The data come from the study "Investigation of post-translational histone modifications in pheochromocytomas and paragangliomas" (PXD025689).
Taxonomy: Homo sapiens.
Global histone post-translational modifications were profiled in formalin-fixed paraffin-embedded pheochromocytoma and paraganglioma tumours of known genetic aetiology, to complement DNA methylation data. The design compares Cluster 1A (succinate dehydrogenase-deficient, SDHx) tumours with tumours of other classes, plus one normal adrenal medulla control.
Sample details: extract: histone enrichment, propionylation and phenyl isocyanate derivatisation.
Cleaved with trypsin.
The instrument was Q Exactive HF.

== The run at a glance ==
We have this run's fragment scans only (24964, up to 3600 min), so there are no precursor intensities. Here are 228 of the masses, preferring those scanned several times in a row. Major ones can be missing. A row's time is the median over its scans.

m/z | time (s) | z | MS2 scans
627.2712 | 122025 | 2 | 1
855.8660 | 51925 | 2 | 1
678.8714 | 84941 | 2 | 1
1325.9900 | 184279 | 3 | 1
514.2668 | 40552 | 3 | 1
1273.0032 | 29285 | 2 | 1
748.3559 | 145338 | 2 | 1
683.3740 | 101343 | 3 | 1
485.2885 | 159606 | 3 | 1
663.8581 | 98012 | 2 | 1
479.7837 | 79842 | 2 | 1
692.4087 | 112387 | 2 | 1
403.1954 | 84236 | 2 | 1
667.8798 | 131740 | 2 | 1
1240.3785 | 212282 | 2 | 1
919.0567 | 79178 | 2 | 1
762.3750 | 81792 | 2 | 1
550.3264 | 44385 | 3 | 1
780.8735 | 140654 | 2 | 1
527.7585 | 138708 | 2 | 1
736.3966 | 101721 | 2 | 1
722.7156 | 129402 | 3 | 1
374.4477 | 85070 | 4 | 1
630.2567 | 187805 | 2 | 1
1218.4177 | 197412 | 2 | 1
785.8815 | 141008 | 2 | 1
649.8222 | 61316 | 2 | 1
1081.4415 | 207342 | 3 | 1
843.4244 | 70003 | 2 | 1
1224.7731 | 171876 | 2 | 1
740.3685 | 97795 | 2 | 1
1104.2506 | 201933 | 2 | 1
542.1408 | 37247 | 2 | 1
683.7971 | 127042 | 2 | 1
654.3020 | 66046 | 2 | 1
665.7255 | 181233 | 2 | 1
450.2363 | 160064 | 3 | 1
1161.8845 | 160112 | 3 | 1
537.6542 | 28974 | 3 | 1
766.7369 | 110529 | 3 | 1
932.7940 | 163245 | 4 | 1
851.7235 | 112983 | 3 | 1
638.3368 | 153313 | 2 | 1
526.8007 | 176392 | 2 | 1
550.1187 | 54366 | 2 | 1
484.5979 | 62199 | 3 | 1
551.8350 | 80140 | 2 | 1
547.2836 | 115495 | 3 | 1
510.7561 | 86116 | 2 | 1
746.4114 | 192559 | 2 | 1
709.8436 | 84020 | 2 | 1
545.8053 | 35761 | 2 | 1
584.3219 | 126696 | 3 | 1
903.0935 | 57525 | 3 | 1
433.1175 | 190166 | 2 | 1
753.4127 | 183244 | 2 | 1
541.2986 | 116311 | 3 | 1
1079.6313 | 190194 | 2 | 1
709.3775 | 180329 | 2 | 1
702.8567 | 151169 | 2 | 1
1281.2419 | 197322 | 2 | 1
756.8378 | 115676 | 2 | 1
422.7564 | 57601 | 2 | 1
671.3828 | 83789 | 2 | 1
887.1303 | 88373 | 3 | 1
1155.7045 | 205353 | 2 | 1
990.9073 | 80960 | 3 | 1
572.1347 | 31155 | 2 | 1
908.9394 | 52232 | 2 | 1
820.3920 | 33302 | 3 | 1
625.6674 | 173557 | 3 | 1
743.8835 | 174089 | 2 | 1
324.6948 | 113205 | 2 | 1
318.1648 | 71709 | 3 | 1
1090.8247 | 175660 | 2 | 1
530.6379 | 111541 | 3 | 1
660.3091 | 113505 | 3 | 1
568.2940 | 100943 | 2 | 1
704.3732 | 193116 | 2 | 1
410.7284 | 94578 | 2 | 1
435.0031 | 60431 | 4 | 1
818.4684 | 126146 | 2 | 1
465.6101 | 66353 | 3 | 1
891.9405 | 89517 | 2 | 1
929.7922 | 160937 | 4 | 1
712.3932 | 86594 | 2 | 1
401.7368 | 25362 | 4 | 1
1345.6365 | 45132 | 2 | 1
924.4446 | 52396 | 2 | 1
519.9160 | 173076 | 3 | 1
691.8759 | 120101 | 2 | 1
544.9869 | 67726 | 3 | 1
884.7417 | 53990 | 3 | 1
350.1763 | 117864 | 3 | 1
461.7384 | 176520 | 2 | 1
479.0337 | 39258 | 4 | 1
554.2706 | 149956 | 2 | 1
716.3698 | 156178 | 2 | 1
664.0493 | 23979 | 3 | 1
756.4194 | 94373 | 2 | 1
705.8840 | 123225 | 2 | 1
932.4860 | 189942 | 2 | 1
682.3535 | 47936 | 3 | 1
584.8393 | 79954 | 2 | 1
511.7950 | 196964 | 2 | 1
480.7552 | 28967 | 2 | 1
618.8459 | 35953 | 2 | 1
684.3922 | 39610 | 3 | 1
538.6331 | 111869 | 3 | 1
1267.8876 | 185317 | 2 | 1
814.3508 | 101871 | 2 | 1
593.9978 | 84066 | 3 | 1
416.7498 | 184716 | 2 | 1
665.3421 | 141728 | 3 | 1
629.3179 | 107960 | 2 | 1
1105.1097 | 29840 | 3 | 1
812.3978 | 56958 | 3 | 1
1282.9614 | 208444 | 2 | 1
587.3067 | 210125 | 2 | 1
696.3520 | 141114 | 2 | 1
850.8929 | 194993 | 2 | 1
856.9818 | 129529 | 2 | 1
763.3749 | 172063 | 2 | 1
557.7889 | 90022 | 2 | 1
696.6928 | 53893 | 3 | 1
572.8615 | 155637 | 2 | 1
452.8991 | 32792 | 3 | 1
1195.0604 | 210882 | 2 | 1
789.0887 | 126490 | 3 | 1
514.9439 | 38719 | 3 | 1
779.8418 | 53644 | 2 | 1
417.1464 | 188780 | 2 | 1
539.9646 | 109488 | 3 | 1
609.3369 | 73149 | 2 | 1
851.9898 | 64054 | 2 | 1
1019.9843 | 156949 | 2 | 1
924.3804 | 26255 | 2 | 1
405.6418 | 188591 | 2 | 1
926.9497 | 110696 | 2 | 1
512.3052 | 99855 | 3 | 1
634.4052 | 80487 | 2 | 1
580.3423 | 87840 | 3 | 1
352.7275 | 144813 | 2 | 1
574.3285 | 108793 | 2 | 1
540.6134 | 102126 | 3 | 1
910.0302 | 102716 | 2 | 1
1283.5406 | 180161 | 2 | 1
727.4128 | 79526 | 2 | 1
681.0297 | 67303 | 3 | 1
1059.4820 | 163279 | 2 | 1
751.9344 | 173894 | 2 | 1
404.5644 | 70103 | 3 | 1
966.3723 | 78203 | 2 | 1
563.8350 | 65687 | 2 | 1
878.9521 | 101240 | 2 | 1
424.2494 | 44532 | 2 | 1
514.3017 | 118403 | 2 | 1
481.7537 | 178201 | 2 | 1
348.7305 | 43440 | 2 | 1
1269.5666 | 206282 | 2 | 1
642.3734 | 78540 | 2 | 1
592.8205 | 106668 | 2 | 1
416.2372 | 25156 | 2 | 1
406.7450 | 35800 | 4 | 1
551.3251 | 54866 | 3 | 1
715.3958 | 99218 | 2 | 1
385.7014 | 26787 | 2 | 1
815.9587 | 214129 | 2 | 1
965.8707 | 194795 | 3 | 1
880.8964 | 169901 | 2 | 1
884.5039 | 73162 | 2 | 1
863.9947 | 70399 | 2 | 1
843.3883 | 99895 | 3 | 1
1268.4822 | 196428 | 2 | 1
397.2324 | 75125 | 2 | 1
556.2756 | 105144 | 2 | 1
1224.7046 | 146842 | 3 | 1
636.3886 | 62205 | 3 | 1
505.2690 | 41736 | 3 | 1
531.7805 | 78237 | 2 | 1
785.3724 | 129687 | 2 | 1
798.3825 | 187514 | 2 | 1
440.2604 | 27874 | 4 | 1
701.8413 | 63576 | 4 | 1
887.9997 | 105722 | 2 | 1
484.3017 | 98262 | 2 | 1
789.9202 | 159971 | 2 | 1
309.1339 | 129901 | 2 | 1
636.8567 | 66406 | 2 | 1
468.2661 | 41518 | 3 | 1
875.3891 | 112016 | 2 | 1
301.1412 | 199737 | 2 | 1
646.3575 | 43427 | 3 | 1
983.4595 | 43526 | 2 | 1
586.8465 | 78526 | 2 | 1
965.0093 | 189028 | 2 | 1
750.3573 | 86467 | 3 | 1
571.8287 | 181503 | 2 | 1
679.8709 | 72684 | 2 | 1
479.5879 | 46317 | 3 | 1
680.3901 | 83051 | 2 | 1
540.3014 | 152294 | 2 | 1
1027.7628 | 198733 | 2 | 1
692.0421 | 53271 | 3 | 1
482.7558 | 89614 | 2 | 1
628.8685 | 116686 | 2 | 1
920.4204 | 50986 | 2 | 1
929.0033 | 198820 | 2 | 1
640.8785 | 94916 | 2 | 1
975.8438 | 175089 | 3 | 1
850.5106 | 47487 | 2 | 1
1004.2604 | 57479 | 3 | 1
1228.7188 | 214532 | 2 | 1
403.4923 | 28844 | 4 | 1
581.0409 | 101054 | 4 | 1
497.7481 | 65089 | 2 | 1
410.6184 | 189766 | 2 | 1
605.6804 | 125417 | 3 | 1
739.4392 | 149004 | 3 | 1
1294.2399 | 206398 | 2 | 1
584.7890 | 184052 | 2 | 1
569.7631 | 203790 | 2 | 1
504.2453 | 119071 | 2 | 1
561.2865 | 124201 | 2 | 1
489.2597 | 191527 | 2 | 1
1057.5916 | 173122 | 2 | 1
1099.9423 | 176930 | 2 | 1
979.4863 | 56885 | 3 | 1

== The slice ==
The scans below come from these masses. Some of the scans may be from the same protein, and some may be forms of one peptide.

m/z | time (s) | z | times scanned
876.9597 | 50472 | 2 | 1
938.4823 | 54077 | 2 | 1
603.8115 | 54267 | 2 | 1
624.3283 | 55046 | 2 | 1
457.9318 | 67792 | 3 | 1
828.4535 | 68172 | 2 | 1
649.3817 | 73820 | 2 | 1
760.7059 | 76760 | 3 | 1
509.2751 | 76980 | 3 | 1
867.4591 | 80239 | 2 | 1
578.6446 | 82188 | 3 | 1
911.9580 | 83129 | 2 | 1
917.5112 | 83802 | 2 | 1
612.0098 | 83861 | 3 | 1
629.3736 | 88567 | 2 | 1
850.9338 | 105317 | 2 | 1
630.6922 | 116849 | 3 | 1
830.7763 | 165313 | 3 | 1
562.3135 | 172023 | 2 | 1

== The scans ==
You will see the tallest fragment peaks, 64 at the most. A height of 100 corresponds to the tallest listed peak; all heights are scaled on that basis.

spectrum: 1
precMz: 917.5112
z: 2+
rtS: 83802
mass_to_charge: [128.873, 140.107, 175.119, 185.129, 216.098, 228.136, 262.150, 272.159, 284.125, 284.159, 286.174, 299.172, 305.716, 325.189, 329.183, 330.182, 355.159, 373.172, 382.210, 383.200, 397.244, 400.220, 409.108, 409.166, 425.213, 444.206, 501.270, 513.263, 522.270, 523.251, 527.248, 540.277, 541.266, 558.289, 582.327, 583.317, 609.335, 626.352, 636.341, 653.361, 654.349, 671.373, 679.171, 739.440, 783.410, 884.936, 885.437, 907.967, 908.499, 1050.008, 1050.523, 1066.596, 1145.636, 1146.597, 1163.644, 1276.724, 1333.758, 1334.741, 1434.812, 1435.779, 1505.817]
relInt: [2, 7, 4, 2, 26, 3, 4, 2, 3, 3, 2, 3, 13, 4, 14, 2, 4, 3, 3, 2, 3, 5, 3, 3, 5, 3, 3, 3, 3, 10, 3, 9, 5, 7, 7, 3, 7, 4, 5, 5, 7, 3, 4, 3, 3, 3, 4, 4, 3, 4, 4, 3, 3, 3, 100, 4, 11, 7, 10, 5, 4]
Peak assignments: 175.119 y1+; 262.150 y2+; 425.213 y3+; 609.335 y4+; 1066.596 y8+; 1163.644 y9+; 582.327 y9++; 1276.724 y10+; 1333.758 y11+; 1434.812 y12+; 1505.817 y13+; 216.098 b2+; 329.183 b3+; 400.220 b4+; 501.270 b5+; 558.289 b6+; 671.373 b7+; 1145.636 y9-H2O+; 1146.597 y9-NH3+; 382.210 b4-H2O+; 540.277 b6-H2O+; 541.266 b6-NH3+; 653.361 b7-H2O+; 654.349 b7-NH3+; 908.499 precursor-H2O++; 185.129 int(LA); 228.136 int(NL); 272.159 int(SK(+56.03)); 286.174 int(LAT); 299.172 int(NLA); 739.440 int(PSSK(+56.03)VK(+56.03))
Call: TNLATGIPSSK(+56.03)VK(+56.03)YSR
Estimated probability: 85%
From: Transmembrane protein 230 (TMEM230, Q96A57)

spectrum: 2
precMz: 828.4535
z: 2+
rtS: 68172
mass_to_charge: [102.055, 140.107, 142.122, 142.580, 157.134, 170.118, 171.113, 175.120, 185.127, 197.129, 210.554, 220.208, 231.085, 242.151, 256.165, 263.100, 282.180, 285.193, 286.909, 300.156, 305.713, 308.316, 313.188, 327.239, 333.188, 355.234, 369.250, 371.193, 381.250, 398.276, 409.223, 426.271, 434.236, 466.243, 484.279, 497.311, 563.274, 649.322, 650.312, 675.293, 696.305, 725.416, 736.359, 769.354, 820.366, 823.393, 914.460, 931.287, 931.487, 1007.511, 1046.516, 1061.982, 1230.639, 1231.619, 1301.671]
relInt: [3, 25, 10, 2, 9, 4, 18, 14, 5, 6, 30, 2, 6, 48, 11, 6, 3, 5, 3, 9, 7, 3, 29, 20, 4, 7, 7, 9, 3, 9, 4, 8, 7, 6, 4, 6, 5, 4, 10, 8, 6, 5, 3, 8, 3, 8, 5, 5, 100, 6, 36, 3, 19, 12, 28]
Peak assignments: 175.120 y1+; 333.188 y3+; 434.236 y4+; 563.274 y5+; 650.312 y6+; 931.487 y8+; 466.243 y8++; 1046.516 y9+; 1230.639 y10+; 1301.671 y11+; 171.113 b2+; 242.151 b3+; 355.234 b4+; 426.271 b5+; 725.416 b7+; 914.460 y8-NH3+; 327.239 a4+; 398.276 a5+; 157.134 int(AI-CO); 185.127 int(AI); 256.165 int(AK(+56.03)); 282.180 int(PK(+56.03)); 300.156 int(K(+56.03)D); 313.188 int(GAIA); 369.250 int(IAK(+56.03)); 371.193 int(AK(+56.03)D); 484.279 int(IAK(+56.03)D); 102.055 imm E
Call: LGAIAK(+56.03)DPK(+56.03)SETGTR
Estimated probability: 90%
From: Collagen alpha-2(VI) chain (COL6A2, P12110)

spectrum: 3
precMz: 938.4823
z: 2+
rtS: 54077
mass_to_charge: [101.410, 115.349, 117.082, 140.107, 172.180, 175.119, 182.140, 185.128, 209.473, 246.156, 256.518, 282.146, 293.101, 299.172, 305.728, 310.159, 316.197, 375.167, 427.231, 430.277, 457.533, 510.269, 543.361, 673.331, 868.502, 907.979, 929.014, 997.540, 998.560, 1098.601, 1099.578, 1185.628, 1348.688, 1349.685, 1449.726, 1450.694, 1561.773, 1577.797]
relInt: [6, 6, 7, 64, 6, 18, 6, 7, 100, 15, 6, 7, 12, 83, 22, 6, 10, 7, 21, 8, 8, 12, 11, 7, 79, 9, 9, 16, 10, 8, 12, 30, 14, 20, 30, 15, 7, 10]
Peak assignments: 175.119 y1+; 246.156 y2+; 430.277 y3+; 543.361 y4+; 868.502 y7+; 997.540 y8+; 1098.601 y9+; 1185.628 y10+; 1348.688 y11+; 1449.726 y12+; 1577.797 y13+; 299.172 b2+; 427.231 b3+; 282.146 b2-NH3+; 510.269 b4-H2O+; 673.331 b5-H2O+; 1349.685 y11+ iso1
Call: NK(+56.03)QTYSTEPNNLK(+56.03)AR
Estimated probability: 90%
From: Large ribosomal subunit protein eL28 (RPL28, P46779)

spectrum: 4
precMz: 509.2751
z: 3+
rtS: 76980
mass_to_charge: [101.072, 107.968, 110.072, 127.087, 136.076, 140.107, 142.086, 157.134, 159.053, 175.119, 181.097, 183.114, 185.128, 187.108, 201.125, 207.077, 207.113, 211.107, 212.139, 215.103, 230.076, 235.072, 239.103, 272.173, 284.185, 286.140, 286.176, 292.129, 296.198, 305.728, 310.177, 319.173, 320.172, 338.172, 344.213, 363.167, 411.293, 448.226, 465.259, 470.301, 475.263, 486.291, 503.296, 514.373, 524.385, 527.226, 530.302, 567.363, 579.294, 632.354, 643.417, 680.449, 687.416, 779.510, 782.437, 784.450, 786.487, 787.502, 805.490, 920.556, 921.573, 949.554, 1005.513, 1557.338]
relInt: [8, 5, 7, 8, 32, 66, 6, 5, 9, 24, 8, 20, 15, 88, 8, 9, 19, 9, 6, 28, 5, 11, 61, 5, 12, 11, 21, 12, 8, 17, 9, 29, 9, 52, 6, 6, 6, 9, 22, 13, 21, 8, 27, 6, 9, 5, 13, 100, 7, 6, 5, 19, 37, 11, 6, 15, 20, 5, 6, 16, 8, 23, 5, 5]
Peak assignments: 175.119 y1+; 319.173 y3+; 503.296 y4+; 687.416 y5+; 344.213 y5++; 786.487 y6+; 949.554 y7+; 215.103 b2+; 286.140 b3+; 530.302 y8-H2O++; 1005.513 b8-H2O+; 187.108 a2+; 363.167 int(AYQ); 101.072 imm Q; 136.076 imm Y
Call: DVAYQYVK(+56.03)K(+56.03)GSR
Estimated probability: 90%
From: Single-stranded DNA-binding protein, mitochondrial (SSBP1, Q04837)

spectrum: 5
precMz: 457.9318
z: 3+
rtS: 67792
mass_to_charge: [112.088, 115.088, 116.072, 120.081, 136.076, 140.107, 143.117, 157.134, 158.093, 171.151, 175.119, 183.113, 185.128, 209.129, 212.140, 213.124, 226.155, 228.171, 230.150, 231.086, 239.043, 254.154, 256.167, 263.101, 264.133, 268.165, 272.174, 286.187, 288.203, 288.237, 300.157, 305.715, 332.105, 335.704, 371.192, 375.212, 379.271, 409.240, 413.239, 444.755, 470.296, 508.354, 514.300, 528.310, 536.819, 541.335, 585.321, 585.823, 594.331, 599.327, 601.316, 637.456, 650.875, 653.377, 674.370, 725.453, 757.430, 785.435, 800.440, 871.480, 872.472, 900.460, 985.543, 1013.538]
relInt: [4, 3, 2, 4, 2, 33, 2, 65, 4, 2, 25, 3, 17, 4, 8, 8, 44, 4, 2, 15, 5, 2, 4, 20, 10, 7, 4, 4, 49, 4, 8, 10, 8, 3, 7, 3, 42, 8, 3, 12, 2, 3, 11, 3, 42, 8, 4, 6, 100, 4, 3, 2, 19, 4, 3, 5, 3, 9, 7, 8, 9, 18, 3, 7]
Peak assignments: 175.119 y1+; 288.203 y2+; 209.129 y3++; 514.300 y4+; 335.704 y5++; 409.240 y6++; 444.755 y7++; 536.819 y8++; 594.331 y9++; 650.875 y10++; 185.128 b2+; 300.157 b3+; 158.093 y1-NH3+; 653.377 y5-NH3+; 800.440 y6-NH3+; 871.480 y7-NH3+; 528.310 y8-NH3++; 585.321 y9-H2O++; 585.823 y9-NH3++; 157.134 a2+; 228.171 int(K(+56.03)A-CO); 256.167 int(K(+56.03)A); 371.192 int(DK(+56.03)A); 413.239 int(LDK(+56.03)); 112.088 imm R-NH3; 120.081 imm F
Call: ALDK(+56.03)AFRPELR
Estimated probability: 90%
From: 3 beta-hydroxysteroid dehydrogenase/Delta 5-->4-isomerase type 2 (HSD3B2, P26439)

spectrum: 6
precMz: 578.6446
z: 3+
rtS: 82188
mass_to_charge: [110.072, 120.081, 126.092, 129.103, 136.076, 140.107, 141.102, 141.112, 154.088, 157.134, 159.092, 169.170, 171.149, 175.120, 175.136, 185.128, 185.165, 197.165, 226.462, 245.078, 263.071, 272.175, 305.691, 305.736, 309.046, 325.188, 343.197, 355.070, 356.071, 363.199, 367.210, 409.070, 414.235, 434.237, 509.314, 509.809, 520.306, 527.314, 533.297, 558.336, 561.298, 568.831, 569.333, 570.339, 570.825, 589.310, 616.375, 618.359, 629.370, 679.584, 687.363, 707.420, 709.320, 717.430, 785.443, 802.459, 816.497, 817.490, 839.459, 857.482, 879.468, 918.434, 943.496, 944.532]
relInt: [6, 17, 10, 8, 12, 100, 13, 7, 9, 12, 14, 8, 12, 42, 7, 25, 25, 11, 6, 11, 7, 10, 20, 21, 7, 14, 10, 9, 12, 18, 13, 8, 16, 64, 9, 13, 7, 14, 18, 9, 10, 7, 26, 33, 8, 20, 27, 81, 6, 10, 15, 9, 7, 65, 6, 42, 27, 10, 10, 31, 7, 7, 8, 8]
Peak assignments: 175.120 y1+; 363.199 y3+; 434.237 y4+; 618.359 y5+; 717.430 y6+; 816.497 y7+; 343.197 b3+; 414.235 b4+; 527.314 b5+; 918.434 b8+; 687.363 y12-H2O++; 325.188 b3-H2O+; 509.314 b5-H2O+
Call: GTK(+56.03)ALM(+15.99)DEVVK(+56.03)ATSR
Estimated probability: 90%
From: Phosphoglycerate kinase 1 (PGK1, P00558)

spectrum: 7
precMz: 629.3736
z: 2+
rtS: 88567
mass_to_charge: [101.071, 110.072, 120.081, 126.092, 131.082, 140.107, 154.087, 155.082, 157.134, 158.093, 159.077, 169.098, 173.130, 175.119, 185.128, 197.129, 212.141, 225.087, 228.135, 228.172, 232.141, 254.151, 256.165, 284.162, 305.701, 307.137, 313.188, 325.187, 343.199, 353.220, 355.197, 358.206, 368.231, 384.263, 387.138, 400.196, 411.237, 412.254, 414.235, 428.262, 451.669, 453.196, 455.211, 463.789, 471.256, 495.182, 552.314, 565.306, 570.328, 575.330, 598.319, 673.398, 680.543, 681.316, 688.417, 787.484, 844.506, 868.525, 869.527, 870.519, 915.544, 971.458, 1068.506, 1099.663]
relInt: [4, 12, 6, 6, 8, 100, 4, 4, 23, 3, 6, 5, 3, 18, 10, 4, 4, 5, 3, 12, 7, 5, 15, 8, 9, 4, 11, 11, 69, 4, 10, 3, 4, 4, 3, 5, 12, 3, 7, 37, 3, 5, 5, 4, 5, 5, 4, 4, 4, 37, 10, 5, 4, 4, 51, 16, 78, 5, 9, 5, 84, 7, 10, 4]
Peak assignments: 175.119 y1+; 232.141 y2+; 428.262 y4+; 575.330 y5+; 688.417 y6+; 787.484 y7+; 844.506 y8+; 915.544 y9+; 1099.663 y10+; 159.077 b2+; 343.199 b3+; 414.235 b4+; 471.256 b5+; 570.328 b6+; 158.093 y1-NH3+; 411.237 y4-NH3+; 325.187 b3-H2O+; 552.314 b6-H2O+; 131.082 a2+; 197.129 int(PV); 228.135 int(AGV); 228.172 int(AK(+56.03)-CO); 254.151 int(PVG); 256.165 int(AK(+56.03)); 313.188 int(K(+56.03)AG); 412.254 int(K(+56.03)AGV); 120.081 imm F
Call: SAK(+56.03)AGVIFPVGR
Estimated probability: 90%
From: Core histone macro-H2A.1 (MACROH2A1, O75367)

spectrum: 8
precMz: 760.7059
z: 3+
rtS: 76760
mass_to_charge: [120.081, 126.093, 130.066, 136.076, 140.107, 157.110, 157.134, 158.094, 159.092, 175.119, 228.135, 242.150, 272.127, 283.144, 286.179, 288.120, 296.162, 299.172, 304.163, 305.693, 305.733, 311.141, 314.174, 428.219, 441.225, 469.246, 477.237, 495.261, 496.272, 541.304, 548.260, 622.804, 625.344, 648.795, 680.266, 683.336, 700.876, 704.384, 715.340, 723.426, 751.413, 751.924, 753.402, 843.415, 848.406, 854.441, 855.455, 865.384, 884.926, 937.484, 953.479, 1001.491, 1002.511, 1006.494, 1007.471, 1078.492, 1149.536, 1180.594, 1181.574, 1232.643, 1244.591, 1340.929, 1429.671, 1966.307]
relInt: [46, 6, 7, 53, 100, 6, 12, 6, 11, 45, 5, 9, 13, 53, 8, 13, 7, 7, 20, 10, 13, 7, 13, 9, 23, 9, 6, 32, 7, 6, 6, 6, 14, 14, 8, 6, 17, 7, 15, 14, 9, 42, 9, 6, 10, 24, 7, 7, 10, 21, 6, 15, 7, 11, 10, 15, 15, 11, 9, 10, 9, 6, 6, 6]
Peak assignments: 175.119 y1+; 304.163 y2+; 441.225 y3+; 625.344 y4+; 753.402 y5+; 854.441 y6+; 1001.491 y7+; 1244.591 y9+; 622.804 y9++; 1429.671 y11+; 715.340 y11++; 311.141 b2+; 495.261 b3+; 157.110 y1-H2O+; 158.094 y1-NH3+; 937.484 y7-CH4SO+; 1180.594 y9-CH4SO+; 683.336 y11-CH4SO++; 283.144 a2+; 228.135 int(NL); 286.179 int(K(+56.03)E-CO); 296.162 int(K(+56.03)E-H2O); 299.172 int(LGQ); 314.174 int(K(+56.03)E); 428.219 int(K(+56.03)EN); 477.237 int(YK(+56.03)E); 541.304 int(K(+56.03)ENL); 120.081 imm F; 136.076 imm Y; 159.092 imm W
Call: FYK(+56.03)ENLGQGWM(+15.99)TQK(+56.03)HER
Estimated probability: 90%
From: Epoxide hydrolase 1 (EPHX1, P07099)

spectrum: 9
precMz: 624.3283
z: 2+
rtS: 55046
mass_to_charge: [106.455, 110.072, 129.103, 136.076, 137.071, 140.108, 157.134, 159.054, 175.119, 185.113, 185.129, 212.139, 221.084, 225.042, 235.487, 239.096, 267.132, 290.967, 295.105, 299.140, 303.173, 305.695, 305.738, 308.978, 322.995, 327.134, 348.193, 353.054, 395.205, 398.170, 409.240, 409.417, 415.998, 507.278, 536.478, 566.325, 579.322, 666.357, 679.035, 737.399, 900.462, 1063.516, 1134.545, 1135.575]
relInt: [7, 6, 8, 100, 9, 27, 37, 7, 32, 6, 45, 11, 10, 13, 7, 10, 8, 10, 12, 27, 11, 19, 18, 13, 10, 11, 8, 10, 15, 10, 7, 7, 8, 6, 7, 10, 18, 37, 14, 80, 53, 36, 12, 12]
Peak assignments: 175.119 y1+; 395.205 y3+; 579.322 y4+; 666.357 y5+; 737.399 y6+; 900.462 y7+; 1063.516 y8+; 1134.545 y9+; 185.129 b2+; 348.193 b3+; 157.134 a2+; 299.140 int(YY-CO); 327.134 int(YY); 398.170 int(AYY); 136.076 imm Y
Call: IAYYASK(+56.03)GYR
Estimated probability: 90%
From: Transmembrane protein 230 (TMEM230, Q96A57)

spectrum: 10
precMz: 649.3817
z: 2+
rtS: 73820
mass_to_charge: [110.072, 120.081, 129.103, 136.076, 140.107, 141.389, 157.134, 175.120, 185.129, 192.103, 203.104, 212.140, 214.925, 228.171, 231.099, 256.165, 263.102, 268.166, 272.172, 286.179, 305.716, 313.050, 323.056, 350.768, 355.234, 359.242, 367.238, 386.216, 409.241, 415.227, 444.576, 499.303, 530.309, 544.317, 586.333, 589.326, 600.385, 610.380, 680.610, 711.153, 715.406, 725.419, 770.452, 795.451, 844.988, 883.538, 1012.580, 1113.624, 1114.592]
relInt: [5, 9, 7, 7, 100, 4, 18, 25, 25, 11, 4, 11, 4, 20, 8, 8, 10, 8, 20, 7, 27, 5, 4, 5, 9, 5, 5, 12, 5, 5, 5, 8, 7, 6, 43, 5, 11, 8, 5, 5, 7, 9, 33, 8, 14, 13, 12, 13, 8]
Peak assignments: 175.120 y1+; 272.172 y2+; 386.216 y3+; 499.303 y4+; 586.333 y5+; 770.452 y6+; 883.538 y7+; 1012.580 y8+; 1113.624 y9+; 185.129 b2+; 286.179 b3+; 268.166 b3-H2O+; 157.134 a2+
Call: LATELK(+56.03)SLNPR
Estimated probability: 90%
From: Myeloperoxidase (MPO, P05164)

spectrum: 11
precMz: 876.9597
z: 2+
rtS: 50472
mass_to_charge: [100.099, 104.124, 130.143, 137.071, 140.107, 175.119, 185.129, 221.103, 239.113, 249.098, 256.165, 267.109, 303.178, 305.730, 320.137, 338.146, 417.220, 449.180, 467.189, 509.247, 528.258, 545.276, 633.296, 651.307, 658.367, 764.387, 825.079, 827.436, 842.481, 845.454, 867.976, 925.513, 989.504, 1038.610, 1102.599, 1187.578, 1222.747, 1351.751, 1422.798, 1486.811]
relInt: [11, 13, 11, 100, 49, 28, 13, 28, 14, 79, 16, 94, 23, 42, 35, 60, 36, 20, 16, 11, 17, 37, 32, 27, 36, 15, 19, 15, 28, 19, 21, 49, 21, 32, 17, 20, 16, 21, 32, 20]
Peak assignments: 175.119 y1+; 303.178 y2+; 417.220 y3+; 545.276 y4+; 658.367 y5+; 842.481 y6+; 989.504 y7+; 1102.599 y8+; 1486.811 y11+; 267.109 b2+; 338.146 b3+; 467.189 b4+; 651.307 b5+; 764.387 b6+; 528.258 y4-NH3+; 1038.610 y8-CH4SO+; 1422.798 y11-CH4SO+; 249.098 b2-H2O+; 320.137 b3-H2O+; 449.180 b4-H2O+; 633.296 b5-H2O+; 239.113 a2+
Call: EHAEK(+56.03)LM(+15.99)K(+56.03)LQNQR
Estimated probability: 90%
From: Ferritin heavy chain (FTH1, P02794)

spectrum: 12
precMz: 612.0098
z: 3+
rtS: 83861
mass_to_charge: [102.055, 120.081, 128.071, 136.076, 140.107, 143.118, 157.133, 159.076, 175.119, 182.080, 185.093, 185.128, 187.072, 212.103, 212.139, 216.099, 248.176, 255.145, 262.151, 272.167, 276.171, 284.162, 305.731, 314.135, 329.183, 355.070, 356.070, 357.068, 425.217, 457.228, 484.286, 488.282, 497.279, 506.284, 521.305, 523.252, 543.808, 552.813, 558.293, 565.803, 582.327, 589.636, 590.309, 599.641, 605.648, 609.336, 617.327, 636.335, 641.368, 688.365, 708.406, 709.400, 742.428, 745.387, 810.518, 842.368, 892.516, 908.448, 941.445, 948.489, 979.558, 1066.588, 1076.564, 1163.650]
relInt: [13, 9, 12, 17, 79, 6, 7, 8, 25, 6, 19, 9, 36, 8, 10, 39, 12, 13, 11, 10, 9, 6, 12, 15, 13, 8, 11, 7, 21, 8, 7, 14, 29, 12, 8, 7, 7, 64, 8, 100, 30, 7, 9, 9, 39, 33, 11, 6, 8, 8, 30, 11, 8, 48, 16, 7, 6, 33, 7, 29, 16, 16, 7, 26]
Same neutral mass as scan 1, at another charge. Shared peaks include scan 1's b6+, y1+, y2+, y3+, y4+, y8+, y9+ and y9++.
Peak assignments: 175.119 y1+; 262.151 y2+; 425.217 y3+; 609.336 y4+; 708.406 y5+; 979.558 y7+; 1066.588 y8+; 1163.650 y9+; 582.327 y9++; 216.099 b2+; 329.183 b3+; 558.293 b6+; 136.076 imm Y
Call: TNLATGIPSSK(+56.03)VK(+56.03)YSR
Estimated probability: 90%
From: Transmembrane protein 230 (TMEM230, Q96A57)

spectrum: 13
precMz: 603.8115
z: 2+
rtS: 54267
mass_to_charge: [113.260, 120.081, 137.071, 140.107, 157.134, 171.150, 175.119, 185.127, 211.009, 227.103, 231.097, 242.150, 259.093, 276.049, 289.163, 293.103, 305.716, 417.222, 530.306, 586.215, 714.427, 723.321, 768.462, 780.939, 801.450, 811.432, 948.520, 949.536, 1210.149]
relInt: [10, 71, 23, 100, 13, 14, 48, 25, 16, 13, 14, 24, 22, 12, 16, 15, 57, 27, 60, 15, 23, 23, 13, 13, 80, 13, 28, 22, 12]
Peak assignments: 175.119 y1+; 289.163 y2+; 417.222 y3+; 530.306 y4+; 714.427 y5+; 948.520 y7+; 259.093 b2+; 231.097 a2+; 242.150 int(LQ); 120.081 imm F
Call: EEFSK(+56.03)LQNR
Estimated probability: 90%
From: 3 beta-hydroxysteroid dehydrogenase/Delta 5-->4-isomerase type 2 (HSD3B2, P26439)

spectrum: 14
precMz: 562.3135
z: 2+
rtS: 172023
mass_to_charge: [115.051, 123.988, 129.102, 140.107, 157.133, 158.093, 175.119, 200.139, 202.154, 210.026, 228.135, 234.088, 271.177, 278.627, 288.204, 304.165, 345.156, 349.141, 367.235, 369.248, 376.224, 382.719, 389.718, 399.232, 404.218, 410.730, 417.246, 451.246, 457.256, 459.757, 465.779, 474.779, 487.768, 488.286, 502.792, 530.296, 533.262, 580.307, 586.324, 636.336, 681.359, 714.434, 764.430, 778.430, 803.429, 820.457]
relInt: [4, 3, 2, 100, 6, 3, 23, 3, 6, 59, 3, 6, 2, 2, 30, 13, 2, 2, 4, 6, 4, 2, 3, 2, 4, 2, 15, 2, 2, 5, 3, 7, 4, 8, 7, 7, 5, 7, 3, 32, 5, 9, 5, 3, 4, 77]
Peak assignments: -
Call: no confident match

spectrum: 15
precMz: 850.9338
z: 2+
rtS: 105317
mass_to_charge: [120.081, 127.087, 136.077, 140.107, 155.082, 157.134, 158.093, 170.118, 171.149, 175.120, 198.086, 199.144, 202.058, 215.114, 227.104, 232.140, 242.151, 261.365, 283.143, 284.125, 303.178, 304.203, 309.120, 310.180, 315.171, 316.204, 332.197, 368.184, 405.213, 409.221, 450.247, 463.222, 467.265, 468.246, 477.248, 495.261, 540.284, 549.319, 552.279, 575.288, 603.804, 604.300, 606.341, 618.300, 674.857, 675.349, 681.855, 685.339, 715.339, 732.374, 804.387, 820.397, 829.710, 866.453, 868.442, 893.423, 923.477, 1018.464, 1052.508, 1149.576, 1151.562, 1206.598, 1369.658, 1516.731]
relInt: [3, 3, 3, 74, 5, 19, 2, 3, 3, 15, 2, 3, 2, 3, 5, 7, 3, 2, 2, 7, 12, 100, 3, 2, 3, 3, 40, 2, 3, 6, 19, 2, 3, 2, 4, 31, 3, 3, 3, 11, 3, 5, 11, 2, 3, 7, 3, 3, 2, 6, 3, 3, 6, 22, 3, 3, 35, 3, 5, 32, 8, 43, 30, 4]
Peak assignments: 175.120 y1+; 232.140 y2+; 303.178 y3+; 450.247 y4+; 549.319 y5+; 606.341 y6+; 866.453 y8+; 923.477 y9+; 1052.508 y10+; 1149.576 y11+; 575.288 y11++; 1206.598 y12+; 603.804 y12++; 1369.658 y13+; 685.339 y13++; 1516.731 y14+; 332.197 b2+; 495.261 b3+; 552.279 b4+; 158.093 y1-NH3+; 215.114 y2-NH3+; 315.171 b2-NH3+; 477.248 b3-H2O+; 157.134 a1+; 304.203 a2+; 467.265 a3+; 127.087 int(GP-CO); 155.082 int(GP); 227.104 int(PE); 284.125 int(GPE); 120.081 imm F; 136.077 imm Y
Call: K(+56.03)FYGPEGPYGVFAGR
Estimated probability: 90%
From: Membrane-associated progesterone receptor component 1 (PGRMC1, O00264)

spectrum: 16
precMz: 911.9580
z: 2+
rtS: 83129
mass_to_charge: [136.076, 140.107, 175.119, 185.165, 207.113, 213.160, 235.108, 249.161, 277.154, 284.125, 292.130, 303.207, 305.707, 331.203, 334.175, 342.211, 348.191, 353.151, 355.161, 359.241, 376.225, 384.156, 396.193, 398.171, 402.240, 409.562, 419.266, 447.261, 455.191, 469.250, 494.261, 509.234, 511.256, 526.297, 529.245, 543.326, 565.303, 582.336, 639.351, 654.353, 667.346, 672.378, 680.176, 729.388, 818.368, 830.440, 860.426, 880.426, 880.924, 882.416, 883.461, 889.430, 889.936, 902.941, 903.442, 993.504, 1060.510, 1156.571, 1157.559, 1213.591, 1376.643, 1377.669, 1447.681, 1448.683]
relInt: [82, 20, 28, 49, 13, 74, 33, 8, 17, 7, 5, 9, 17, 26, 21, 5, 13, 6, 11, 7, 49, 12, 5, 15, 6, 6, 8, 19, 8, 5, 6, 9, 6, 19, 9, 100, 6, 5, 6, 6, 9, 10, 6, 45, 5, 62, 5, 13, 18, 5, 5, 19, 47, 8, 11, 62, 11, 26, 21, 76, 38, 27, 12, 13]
Peak assignments: 175.119 y1+; 359.241 y2+; 543.326 y4+; 729.388 y6+; 830.440 y7+; 993.504 y8+; 1156.571 y9+; 1213.591 y10+; 1376.643 y11+; 1447.681 y12+; 213.160 b2+; 376.225 b3+; 447.261 b4+; 667.346 b6+; 342.211 y2-NH3+; 526.297 y4-NH3+; 654.353 y5-H2O+; 185.165 a2+; 419.266 a4+; 639.351 a6+; 902.941 precursor-H2O++; 903.442 precursor-NH3++; 207.113 int(YA-CO); 235.108 int(YA); 249.161 int(LY-CO); 277.154 int(LY); 284.125 int(GEP); 292.130 int(AYG); 348.191 int(LYA); 384.156 int(YGY); 398.171 int(YAY); 455.191 int(YAYG); 511.256 int(LYAY); 136.076 imm Y; 1448.683 y12+ iso1
Call: VLYAYGYYTGEPSK(+56.03)R
Estimated probability: 90%
From: Glutathione S-transferase 3, mitochondrial (MGST3, O14880)

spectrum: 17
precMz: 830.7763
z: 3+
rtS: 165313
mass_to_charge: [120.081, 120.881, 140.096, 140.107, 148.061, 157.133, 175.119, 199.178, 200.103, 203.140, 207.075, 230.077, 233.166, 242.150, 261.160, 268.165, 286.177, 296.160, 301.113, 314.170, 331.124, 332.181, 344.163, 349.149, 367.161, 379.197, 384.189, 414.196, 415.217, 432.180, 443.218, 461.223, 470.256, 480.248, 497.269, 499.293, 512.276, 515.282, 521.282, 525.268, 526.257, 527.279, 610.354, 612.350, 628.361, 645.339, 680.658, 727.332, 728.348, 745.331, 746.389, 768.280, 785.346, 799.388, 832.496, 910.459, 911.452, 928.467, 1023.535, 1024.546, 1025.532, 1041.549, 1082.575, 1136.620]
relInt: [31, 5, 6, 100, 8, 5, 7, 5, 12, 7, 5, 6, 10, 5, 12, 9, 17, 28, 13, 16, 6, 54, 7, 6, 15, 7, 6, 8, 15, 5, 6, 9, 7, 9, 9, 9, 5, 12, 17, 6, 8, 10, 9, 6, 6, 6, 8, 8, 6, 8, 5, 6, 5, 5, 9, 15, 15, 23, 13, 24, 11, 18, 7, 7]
Peak assignments: 148.061 y1+; 332.181 y2+; 461.223 y3+; 645.339 y4+; 746.389 y5+; 200.103 b2+; 515.282 b5+; 628.361 b6+; 928.467 b9+; 1041.549 b10+; 314.170 y2-H2O+; 443.218 y3-H2O+; 384.189 b4-H2O+; 497.269 b5-H2O+; 610.354 b6-H2O+; 910.459 b9-H2O+; 911.452 b9-NH3+; 1023.535 b10-H2O+; 1024.546 b10-NH3+; 1136.620 b11-H2O+; 230.077 int(DN); 233.166 int(IF-CO); 261.160 int(IF); 268.165 int(TK(+56.03)-H2O); 286.177 int(TK(+56.03)); 301.113 int(ADN); 331.124 int(SDQ); 414.196 int(IADN); 415.217 int(TK(+56.03)E); 120.081 imm F
Call: QATTIIADNIIFLSDQTK(+56.03)EK(+56.03)E
Estimated probability: 90%
From: Single-stranded DNA-binding protein, mitochondrial (SSBP1, Q04837)

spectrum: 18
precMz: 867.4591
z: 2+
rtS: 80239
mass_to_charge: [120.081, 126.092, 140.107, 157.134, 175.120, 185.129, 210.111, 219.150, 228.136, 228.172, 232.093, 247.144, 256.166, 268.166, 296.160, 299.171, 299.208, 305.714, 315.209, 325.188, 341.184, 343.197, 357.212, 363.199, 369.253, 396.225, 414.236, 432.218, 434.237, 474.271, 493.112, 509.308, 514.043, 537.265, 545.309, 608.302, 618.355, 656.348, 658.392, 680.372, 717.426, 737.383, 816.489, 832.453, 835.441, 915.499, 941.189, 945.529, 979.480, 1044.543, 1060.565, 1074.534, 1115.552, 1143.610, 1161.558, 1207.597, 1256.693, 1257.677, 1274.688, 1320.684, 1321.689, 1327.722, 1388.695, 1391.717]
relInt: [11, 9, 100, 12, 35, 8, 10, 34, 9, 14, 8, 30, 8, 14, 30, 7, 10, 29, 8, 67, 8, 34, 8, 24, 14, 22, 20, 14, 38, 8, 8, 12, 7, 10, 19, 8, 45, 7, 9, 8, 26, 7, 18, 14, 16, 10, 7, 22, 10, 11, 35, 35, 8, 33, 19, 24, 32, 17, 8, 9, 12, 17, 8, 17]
Same neutral mass as scan 6, at another charge, but 32 min earlier. Shared peaks include scan 6's b3+, b4+, y1+, y3+, y4+, y5+, y6+ and y7+.
Peak assignments: 175.120 y1+; 363.199 y3+; 434.237 y4+; 618.355 y5+; 717.426 y6+; 816.489 y7+; 945.529 y8+; 1060.565 y9+; 1207.597 y10+; 1320.684 y11+; 1391.717 y12+; 343.197 b3+; 414.236 b4+; 1256.693 y11-CH4SO+; 1327.722 y12-CH4SO+; 325.188 b3-H2O+; 396.225 b4-H2O+; 509.308 b5-H2O+; 656.348 b6-H2O+; 357.212 int(TK(+56.03)A); 369.253 int(K(+56.03)AL); 1321.689 y11+ iso1
Call: GTK(+56.03)ALM(+15.99)DEVVK(+56.03)ATSR
Estimated probability: 90%
From: Phosphoglycerate kinase 1 (PGK1, P00558)

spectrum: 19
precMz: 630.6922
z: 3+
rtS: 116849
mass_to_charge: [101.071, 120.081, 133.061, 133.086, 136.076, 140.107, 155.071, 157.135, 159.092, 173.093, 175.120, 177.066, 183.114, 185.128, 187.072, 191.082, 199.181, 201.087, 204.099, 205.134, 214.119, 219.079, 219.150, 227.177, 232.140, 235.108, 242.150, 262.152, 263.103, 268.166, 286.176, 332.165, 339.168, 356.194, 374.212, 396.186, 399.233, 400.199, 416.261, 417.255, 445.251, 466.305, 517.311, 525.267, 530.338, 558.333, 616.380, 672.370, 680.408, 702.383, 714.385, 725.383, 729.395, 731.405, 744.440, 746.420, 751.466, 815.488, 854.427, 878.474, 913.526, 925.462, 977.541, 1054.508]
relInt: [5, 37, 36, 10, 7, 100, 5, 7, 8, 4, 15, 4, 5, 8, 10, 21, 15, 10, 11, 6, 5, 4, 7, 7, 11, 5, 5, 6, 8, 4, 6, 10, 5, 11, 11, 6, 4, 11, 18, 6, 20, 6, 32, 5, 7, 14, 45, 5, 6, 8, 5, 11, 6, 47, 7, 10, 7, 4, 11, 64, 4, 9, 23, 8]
Peak assignments: 175.120 y1+; 232.140 y2+; 416.261 y3+; 517.311 y4+; 616.380 y5+; 731.405 y6+; 878.474 y7+; 977.541 y8+; 227.177 b2+; 374.212 b3+; 445.251 b4+; 558.333 b5+; 672.370 b6+; 729.395 b7+; 913.526 b8+; 399.233 y3-NH3+; 714.385 y6-NH3+; 356.194 b3-H2O+; 199.181 a2+; 417.255 a4+; 530.338 a5+; 157.135 int(AI-CO); 185.128 int(AI); 219.079 int(M(+15.99)A); 235.108 int(FD-CO); 242.150 int(GK(+56.03)); 263.103 int(FD); 268.166 int(TK(+56.03)-H2O); 286.176 int(TK(+56.03)); 332.165 int(LM(+15.99)A); 120.081 imm F
Call: ILM(+15.99)AINGK(+56.03)VFDVTK(+56.03)GR
Estimated probability: 90%
From: Membrane-associated progesterone receptor component 1 (PGRMC1, O00264)

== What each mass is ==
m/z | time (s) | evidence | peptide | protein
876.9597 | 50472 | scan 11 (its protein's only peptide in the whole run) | EHAEK(+56.03)LM(+15.99)K(+56.03)LQNQR | FTH1 (rests on one peptide)
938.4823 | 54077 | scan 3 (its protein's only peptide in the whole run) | NK(+56.03)QTYSTEPNNLK(+56.03)AR | RPL28 (rests on one peptide)
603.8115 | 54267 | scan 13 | EEFSK(+56.03)LQNR | HSD3B2
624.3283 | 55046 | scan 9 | IAYYASK(+56.03)GYR | TMEM230
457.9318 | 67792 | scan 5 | ALDK(+56.03)AFRPELR | HSD3B2
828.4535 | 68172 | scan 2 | LGAIAK(+56.03)DPK(+56.03)SETGTR | COL6A2
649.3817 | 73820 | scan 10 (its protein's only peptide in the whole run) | LATELK(+56.03)SLNPR | MPO (rests on one peptide)
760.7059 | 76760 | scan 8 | FYK(+56.03)ENLGQGWM(+15.99)TQK(+56.03)HER | EPHX1
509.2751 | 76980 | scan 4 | DVAYQYVK(+56.03)K(+56.03)GSR | SSBP1
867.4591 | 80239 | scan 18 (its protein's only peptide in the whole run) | GTK(+56.03)ALM(+15.99)DEVVK(+56.03)ATSR | PGK1 (rests on one peptide)
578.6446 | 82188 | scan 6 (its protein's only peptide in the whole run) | GTK(+56.03)ALM(+15.99)DEVVK(+56.03)ATSR | PGK1 (rests on one peptide)
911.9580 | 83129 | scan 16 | VLYAYGYYTGEPSK(+56.03)R | MGST3
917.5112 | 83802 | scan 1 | TNLATGIPSSK(+56.03)VK(+56.03)YSR | TMEM230
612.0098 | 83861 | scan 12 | TNLATGIPSSK(+56.03)VK(+56.03)YSR | TMEM230
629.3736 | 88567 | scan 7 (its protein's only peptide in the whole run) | SAK(+56.03)AGVIFPVGR | MACROH2A1 (rests on one peptide)
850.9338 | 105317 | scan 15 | K(+56.03)FYGPEGPYGVFAGR | PGRMC1
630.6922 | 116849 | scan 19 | ILM(+15.99)AINGK(+56.03)VFDVTK(+56.03)GR | PGRMC1
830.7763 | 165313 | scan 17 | QATTIIADNIIFLSDQTK(+56.03)EK(+56.03)E | SSBP1
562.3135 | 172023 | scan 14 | unknown | -

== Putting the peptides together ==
- Scans 1, 9 and 12: 2 peptides of Transmembrane protein 230 (TMEM230, Q96A57). These scans cover residues 6-21 and 99-108 of its 120 residues.
- Scans 4 and 17: 2 peptides of Single-stranded DNA-binding protein, mitochondrial (SSBP1, Q04837). These scans cover residues 96-107 and 128-148 of its 148 residues.
- Scans 5 and 13: 2 peptides of 3 beta-hydroxysteroid dehydrogenase/Delta 5-->4-isomerase type 2 (HSD3B2, P26439). These scans cover residues 33-52 of its 372 residues.
- Scans 15 and 19: 2 peptides of Membrane-associated progesterone receptor component 1 (PGRMC1, O00264). These scans cover residues 89-119 of its 195 residues.